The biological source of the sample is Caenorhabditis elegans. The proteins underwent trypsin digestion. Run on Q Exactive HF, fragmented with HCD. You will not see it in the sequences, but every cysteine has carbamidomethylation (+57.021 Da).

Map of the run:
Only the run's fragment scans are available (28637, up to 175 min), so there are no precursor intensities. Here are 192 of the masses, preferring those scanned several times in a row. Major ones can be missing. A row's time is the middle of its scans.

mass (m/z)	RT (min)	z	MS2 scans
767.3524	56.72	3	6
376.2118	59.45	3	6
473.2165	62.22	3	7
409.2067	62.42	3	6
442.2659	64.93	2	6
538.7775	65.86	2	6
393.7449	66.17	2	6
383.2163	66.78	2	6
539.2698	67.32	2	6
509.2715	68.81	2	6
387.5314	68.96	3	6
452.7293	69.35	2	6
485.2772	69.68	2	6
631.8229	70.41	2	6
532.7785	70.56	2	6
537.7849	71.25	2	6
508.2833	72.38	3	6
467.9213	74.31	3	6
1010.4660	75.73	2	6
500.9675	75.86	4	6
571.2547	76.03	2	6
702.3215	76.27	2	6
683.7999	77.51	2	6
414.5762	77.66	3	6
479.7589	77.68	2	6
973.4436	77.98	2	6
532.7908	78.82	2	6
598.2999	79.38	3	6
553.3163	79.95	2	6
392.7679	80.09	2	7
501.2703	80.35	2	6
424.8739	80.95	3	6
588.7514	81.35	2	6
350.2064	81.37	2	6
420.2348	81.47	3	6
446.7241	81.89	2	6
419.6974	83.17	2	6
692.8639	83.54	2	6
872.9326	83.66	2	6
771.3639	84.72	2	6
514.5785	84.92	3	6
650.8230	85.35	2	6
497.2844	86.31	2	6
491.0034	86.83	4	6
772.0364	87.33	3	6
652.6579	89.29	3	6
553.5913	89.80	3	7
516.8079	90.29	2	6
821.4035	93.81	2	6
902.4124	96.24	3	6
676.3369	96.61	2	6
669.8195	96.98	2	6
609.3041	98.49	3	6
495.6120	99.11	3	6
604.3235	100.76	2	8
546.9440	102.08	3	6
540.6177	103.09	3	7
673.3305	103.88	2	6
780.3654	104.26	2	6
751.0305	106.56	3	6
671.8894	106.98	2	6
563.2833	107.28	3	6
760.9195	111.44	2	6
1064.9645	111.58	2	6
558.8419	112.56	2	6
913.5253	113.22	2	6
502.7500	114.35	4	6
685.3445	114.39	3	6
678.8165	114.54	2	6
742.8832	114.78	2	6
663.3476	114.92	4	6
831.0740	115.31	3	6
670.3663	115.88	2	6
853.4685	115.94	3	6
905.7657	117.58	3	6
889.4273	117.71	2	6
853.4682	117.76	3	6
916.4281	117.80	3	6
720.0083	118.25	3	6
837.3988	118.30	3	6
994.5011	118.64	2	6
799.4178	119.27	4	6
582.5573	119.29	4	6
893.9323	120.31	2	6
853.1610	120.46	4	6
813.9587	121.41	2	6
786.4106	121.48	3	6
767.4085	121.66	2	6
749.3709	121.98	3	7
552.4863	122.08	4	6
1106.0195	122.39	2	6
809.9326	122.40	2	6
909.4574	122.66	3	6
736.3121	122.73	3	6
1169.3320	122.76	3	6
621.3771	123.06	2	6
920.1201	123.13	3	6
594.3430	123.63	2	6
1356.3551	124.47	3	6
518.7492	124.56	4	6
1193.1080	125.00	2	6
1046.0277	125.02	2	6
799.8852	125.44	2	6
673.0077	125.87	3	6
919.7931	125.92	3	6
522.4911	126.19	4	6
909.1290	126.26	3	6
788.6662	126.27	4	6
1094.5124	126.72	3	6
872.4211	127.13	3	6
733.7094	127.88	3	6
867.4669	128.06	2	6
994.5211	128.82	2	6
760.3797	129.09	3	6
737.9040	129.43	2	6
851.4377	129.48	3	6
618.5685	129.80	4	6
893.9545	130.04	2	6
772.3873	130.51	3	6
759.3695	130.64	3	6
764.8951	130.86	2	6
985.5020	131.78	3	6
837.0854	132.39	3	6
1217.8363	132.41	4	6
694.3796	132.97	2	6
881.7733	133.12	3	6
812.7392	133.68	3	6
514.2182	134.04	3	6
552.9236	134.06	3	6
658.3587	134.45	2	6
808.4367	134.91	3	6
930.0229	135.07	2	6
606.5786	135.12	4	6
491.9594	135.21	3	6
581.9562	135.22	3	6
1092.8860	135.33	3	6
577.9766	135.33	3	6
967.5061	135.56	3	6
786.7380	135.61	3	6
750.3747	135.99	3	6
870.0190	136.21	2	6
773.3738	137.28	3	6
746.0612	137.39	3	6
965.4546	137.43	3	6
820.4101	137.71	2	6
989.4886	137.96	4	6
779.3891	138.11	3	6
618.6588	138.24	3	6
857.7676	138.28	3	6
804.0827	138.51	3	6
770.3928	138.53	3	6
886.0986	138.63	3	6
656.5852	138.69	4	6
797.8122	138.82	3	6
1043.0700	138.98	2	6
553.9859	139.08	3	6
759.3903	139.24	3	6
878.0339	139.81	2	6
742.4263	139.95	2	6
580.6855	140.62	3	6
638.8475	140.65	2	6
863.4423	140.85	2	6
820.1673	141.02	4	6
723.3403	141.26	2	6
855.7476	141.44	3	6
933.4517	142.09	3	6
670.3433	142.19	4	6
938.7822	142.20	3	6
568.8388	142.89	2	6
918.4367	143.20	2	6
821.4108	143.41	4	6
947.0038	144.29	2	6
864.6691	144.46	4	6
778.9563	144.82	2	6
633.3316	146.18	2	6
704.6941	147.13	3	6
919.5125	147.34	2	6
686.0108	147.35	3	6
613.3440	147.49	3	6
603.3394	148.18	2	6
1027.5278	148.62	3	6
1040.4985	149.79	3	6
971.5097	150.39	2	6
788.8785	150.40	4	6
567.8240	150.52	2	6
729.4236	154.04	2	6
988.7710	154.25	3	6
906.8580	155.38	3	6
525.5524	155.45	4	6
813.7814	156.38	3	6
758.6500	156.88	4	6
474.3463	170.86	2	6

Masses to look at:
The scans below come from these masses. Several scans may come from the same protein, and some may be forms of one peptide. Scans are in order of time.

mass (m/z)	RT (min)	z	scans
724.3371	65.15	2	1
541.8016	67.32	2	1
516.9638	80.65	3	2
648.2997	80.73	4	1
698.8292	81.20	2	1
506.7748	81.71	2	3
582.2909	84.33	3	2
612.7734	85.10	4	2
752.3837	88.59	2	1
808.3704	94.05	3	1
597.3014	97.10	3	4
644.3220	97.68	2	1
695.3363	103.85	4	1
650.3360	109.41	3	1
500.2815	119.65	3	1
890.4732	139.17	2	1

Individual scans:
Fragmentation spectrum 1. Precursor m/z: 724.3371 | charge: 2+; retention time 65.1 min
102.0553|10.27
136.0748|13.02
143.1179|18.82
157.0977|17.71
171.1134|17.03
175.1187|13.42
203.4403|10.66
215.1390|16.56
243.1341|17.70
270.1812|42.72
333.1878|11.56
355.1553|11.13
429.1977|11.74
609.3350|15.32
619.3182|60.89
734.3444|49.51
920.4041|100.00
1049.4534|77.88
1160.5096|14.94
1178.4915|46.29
Best match: VGLEEGEDGTQSAR
ID confidence: 0.99
What each peak is:
102.0553	immonium E
143.1179	GL-CO internal
157.0977	b2
171.1134	GL internal
175.1187	y1
215.1390	LE-CO internal
243.1341	LE internal
270.1812	b3
333.1878	y3
429.1977	GLEE internal
619.3182	y6
734.3444	y7
920.4041	y9
1049.4534	y10
1178.4915	y11

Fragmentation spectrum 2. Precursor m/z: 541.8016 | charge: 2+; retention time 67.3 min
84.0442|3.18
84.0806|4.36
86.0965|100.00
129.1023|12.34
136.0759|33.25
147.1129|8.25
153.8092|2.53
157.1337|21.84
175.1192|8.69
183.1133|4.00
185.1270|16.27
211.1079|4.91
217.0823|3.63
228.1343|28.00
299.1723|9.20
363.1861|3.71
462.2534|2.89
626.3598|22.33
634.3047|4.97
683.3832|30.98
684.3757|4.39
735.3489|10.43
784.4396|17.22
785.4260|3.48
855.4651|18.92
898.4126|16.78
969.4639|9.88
Best match: LNATGPGPISR
ID confidence: 0.99
What each peak is:
86.0965	immonium L/I
175.1192	y1
211.1079	b2-NH3
228.1343	b2
299.1723	b3
626.3598	y6
683.3832	y7
784.4396	y8
855.4651	y9

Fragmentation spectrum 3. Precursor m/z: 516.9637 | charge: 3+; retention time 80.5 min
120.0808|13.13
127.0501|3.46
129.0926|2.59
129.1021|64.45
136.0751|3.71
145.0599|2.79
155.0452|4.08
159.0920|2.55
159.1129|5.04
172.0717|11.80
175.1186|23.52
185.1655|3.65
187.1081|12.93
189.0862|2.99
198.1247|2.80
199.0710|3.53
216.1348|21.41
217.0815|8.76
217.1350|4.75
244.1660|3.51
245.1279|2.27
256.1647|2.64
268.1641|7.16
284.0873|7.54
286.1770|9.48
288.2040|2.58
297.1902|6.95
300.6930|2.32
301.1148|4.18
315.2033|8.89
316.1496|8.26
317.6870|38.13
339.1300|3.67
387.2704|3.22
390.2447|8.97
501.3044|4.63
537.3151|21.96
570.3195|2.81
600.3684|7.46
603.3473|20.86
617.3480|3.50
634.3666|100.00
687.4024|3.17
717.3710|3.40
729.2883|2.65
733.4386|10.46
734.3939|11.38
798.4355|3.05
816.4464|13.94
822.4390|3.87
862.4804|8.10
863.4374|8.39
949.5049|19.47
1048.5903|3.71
Best match: SKVSVVSEVPFSKR
ID confidence: 0.99
What each peak is:
120.0808	immonium F
159.1129	VS-CO internal
175.1186	y1
187.1081	VS internal
189.0862	SE-CO internal
198.1247	b2-H2O
199.0710	SE-H2O internal
216.1348	b2
217.0815	SE internal
217.1350	PF-CO internal
245.1279	PF internal
268.1641	VSV-H2O internal
286.1770	VSV internal
297.1902	b3-H2O
300.6930	b6^2+
315.2033	b3
316.1496	VSE internal
317.6870	y5^2+
390.2447	y3
501.3044	b5
537.3151	y4
600.3684	b6
617.3480	y5-NH3
634.3666	y5
687.4024	b7
733.4386	y6
798.4355	b8-H2O
816.4464	b8
862.4804	y7
949.5049	y8
1048.5903	y9

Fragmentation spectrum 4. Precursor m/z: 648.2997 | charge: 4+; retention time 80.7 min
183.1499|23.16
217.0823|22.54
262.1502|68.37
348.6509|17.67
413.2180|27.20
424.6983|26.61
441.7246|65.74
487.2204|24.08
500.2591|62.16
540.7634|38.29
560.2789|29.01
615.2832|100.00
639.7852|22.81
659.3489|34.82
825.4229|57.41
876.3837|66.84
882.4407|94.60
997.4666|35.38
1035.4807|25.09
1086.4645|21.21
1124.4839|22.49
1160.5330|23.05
Best match: KSSAHSDYPISEQYDGPLDSTHR
ID confidence: 0.90
What each peak is:
217.0823	SE internal
348.6509	b7-NH3^2+
441.7246	y8^2+
487.2204	b9^2+
500.2591	y4
615.2832	y5
825.4229	y7
876.3837	b8
882.4407	y8
997.4666	y9
1160.5330	y10

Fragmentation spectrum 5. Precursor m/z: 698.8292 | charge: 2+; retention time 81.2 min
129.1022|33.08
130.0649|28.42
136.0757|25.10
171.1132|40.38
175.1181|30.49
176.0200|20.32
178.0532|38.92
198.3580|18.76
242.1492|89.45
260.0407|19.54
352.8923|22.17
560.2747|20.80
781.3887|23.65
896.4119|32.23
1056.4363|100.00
Best match: LGAVCDSSSTPFR
ID confidence: 0.99
What each peak is:
171.1132	b2
175.1181	y1
242.1492	b3
781.3887	y7
896.4119	y8
1056.4363	y9

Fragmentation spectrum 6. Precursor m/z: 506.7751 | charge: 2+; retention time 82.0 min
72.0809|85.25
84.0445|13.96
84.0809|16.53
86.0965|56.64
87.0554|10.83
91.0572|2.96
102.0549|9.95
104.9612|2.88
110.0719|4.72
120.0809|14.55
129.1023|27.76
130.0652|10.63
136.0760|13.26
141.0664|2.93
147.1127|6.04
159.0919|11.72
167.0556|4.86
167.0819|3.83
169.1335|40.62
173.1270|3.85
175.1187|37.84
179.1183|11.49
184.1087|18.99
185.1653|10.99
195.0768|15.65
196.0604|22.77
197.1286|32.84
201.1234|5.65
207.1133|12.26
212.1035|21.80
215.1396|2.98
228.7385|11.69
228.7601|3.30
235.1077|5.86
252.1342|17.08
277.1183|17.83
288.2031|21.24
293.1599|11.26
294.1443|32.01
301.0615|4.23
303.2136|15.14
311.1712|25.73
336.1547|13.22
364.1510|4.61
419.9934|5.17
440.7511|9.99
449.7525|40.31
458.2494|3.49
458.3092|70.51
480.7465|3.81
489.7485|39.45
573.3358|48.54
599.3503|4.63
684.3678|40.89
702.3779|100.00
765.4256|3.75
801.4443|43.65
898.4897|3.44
Best match: NPVEDGILR
ID confidence: 0.99
What each peak is:
72.0809	immonium V
84.0445	immonium E-H2O
86.0965	immonium L/I
87.0554	a1
102.0549	immonium E
169.1335	PV-CO internal
175.1187	y1
184.1087	a2
195.0768	b2-NH3
197.1286	PV internal
212.1035	b2
288.2031	y2
293.1599	b3-H2O
294.1443	b3-NH3
311.1712	b3
440.7511	y8-H2O^2+
449.7525	y8^2+
458.3092	y4
573.3358	y5
684.3678	y6-H2O
702.3779	y6
801.4443	y7

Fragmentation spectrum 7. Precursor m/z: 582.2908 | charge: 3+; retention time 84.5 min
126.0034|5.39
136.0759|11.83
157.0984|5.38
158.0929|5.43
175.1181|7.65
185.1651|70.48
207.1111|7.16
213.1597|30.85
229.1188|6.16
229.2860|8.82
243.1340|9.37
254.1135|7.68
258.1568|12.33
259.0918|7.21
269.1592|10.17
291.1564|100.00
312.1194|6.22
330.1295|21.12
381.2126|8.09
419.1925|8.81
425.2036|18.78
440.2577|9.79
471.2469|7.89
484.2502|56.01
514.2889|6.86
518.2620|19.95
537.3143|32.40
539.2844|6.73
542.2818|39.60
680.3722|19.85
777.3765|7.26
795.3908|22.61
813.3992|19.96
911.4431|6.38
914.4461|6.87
Best match: none found

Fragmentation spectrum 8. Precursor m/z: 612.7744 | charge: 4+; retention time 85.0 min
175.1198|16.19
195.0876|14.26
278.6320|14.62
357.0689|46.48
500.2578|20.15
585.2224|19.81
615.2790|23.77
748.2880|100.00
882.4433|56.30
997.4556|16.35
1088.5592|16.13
Best match: SSAHSDYPISDQYDGPLDSTHR
ID confidence: 0.90
What each peak is:
175.1198	y1
500.2578	y4
585.2224	b6
615.2790	y5
748.2880	b7
882.4433	y8
997.4556	y9

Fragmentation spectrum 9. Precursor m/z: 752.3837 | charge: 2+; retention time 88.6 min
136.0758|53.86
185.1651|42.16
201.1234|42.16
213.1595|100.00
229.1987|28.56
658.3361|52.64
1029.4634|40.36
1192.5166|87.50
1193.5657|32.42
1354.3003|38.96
Best match: LVVYGANEPTPMGR
ID confidence: 0.60
What each peak is:
136.0758	immonium Y
185.1651	a2
213.1595	b2
658.3361	y6
1029.4634	y10

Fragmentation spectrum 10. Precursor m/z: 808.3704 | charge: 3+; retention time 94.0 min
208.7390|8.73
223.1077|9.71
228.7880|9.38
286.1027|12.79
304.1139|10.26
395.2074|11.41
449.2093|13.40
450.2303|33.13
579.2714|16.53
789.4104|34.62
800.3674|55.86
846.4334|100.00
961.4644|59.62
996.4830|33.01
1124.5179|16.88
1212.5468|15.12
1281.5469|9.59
Best match: SPSHLDYPVSESYDGPLESTSR
ID confidence: 0.90
What each peak is:
286.1027	SES-H2O internal
304.1139	SES internal
395.2074	y7^2+
449.2093	b8^2+
450.2303	y4
579.2714	y5
789.4104	y7
800.3674	b7
846.4334	y8
961.4644	y9
996.4830	b9
1124.5179	y10
1212.5468	b11

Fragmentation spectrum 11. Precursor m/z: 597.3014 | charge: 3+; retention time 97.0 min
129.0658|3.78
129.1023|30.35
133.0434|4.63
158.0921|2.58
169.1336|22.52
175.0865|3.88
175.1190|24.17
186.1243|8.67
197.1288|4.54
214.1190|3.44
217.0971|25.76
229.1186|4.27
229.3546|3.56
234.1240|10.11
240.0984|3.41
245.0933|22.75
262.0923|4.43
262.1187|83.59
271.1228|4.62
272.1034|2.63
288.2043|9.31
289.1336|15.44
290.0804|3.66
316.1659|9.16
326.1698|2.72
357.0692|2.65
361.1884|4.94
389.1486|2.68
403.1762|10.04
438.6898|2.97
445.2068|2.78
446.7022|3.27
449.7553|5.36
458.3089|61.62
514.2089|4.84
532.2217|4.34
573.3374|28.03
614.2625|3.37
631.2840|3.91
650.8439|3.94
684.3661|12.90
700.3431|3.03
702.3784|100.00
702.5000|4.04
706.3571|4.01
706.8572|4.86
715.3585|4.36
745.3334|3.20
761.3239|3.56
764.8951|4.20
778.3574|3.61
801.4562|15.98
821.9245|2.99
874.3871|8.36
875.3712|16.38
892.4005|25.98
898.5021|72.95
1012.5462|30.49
Against scan 6, this peptide measures about 777.35 Da heavier. Recurring here: that scan's y1, y2, y4, y5, y6, y7 and y8^2+.
Best match: FNVECKNPVEDGILR
ID confidence: 0.99
What each peak is:
133.0434	immonium C(cam)
158.0921	y1-NH3
169.1336	PV-CO internal
175.1190	y1
186.1243	NV-CO internal
197.1288	PV internal
214.1190	NV internal
229.1186	VE internal
234.1240	a2
245.0933	b2-NH3
262.1187	b2
288.2043	y2
289.1336	CK internal
290.0804	EC internal
326.1698	PVE internal
361.1884	b3
389.1486	VEC internal
403.1762	CKN internal
446.7022	b7^2+
449.7553	y8^2+
458.3089	y4
532.2217	ECKN internal
573.3374	y5
650.8439	y11^2+
684.3661	y6-H2O
702.3784	y6
706.3571	y12-H2O^2+
706.8572	y12-NH3^2+
715.3585	y12^2+
761.3239	b6-NH3
764.8951	y13^2+
778.3574	b6
801.4562	y7
821.9245	y14^2+
874.3871	b7-H2O
875.3712	b7-NH3
892.4005	b7
898.5021	y8
1012.5462	y9

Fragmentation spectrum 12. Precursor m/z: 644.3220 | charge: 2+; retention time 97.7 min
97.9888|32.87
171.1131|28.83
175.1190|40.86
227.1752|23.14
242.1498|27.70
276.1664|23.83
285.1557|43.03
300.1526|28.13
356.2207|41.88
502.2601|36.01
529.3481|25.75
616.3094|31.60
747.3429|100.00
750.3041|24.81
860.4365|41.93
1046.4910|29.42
Best match: GALGELMNPETR
ID confidence: 0.99
What each peak is:
171.1131	LG internal
175.1190	y1
242.1498	b3
276.1664	y2
300.1526	LGE internal
502.2601	y4
616.3094	y5
747.3429	y6
860.4365	y7
1046.4910	y9

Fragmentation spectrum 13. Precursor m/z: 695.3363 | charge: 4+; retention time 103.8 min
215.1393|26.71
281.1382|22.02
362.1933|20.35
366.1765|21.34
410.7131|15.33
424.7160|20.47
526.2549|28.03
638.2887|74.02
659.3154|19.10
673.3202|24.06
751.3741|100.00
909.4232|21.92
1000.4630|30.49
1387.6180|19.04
Best match: ASNIHDIPLTTEVHSYPTEFSYEK
ID confidence: 0.90
What each peak is:
215.1393	LT internal
366.1765	IHD internal
424.7160	b8^2+
526.2549	y4
638.2887	b6
673.3202	y5
751.3741	b7
909.4232	y15^2+
1000.4630	y8
1387.6180	y11

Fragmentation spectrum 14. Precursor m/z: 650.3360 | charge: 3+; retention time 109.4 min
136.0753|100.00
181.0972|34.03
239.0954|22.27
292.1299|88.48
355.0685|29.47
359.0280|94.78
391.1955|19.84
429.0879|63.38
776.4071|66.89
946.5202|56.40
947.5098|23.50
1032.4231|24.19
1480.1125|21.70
Best match: YQVIGDNNVAVPTHFFK
ID confidence: 0.90
What each peak is:
136.0753	immonium Y
292.1299	b2
391.1955	b3
776.4071	y6
946.5202	y8

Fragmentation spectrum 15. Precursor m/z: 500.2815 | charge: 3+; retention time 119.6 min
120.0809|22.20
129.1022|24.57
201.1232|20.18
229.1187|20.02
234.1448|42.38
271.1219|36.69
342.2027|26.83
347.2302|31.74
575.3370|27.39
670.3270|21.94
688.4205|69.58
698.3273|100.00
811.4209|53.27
Best match: MRPPSELLDIISK
ID confidence: 0.90
What each peak is:
129.1022	y1-H2O
201.1232	IS internal
229.1187	LD internal
234.1448	y2
271.1219	b2-NH3
342.2027	LLD internal
347.2302	y3
575.3370	y5
688.4205	y6
698.3273	b6
811.4209	b7

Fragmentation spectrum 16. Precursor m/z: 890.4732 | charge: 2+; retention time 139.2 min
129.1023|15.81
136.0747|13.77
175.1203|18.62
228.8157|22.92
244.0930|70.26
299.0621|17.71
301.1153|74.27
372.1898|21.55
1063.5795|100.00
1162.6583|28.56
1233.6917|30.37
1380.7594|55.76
Best match: NEGVFAVYNGLSAGLLR
ID confidence: 0.90
What each peak is:
136.0747	immonium Y
175.1203	y1
244.0930	b2
301.1153	b3
372.1898	NGLS internal
1063.5795	y10
1162.6583	y11
1233.6917	y12
1380.7594	y13

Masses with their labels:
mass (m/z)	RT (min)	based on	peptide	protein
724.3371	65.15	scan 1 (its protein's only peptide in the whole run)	VGLEEGEDGTQSAR	ptrn-1 (rests on one peptide)
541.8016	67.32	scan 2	LNATGPGPISR	hcf-1
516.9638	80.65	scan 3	SKVSVVSEVPFSKR	rpl-22
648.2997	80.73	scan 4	KSSAHSDYPISEQYDGPLDSTHR	63 kDa sperm flagellar membrane protein (G5EBP5)
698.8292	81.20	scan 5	LGAVCDSSSTPFR	VWFA domain-containing protein (Q9N5F6)
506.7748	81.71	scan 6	NPVEDGILR	rpl-22
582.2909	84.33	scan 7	unknown	-
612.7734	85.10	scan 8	SSAHSDYPISDQYDGPLDSTHR	63 kDa sperm flagellar membrane protein (G5EBP5)
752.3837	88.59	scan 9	LVVYGANEPTPMGR (uncertain)	VWFA domain-containing protein (Q9N5F6), if the peptide is right
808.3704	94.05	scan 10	SPSHLDYPVSESYDGPLESTSR	63 kDa sperm flagellar membrane protein (G5EBP5)
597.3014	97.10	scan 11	FNVECKNPVEDGILR	rpl-22
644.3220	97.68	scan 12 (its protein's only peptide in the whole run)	GALGELMNPETR	timm-23 (rests on one peptide)
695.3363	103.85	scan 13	ASNIHDIPLTTEVHSYPTEFSYEK	63 kDa sperm flagellar membrane protein (G5EBP5)
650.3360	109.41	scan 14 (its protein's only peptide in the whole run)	YQVIGDNNVAVPTHFFK	cps-6 (rests on one peptide)
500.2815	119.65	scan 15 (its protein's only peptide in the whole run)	MRPPSELLDIISK	DNA polymerase V (Q21210) (rests on one peptide)
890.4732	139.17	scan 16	NEGVFAVYNGLSAGLLR	misc-1

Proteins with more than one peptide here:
- Scans 3, 6 and 11: 3 peptides of Large ribosomal subunit protein eL22 (rpl-22, P52819). These scans cover residues 23-37 and 70-83 of its 130 residues.
- Scans 4, 8, 10 and 13: 4 peptides of 63 kDa sperm flagellar membrane protein (CELE_ZC247.1, G5EBP5). These scans cover residues 335-358, 467-488, 2148-2170 and 2457-2478 of its 4389 residues.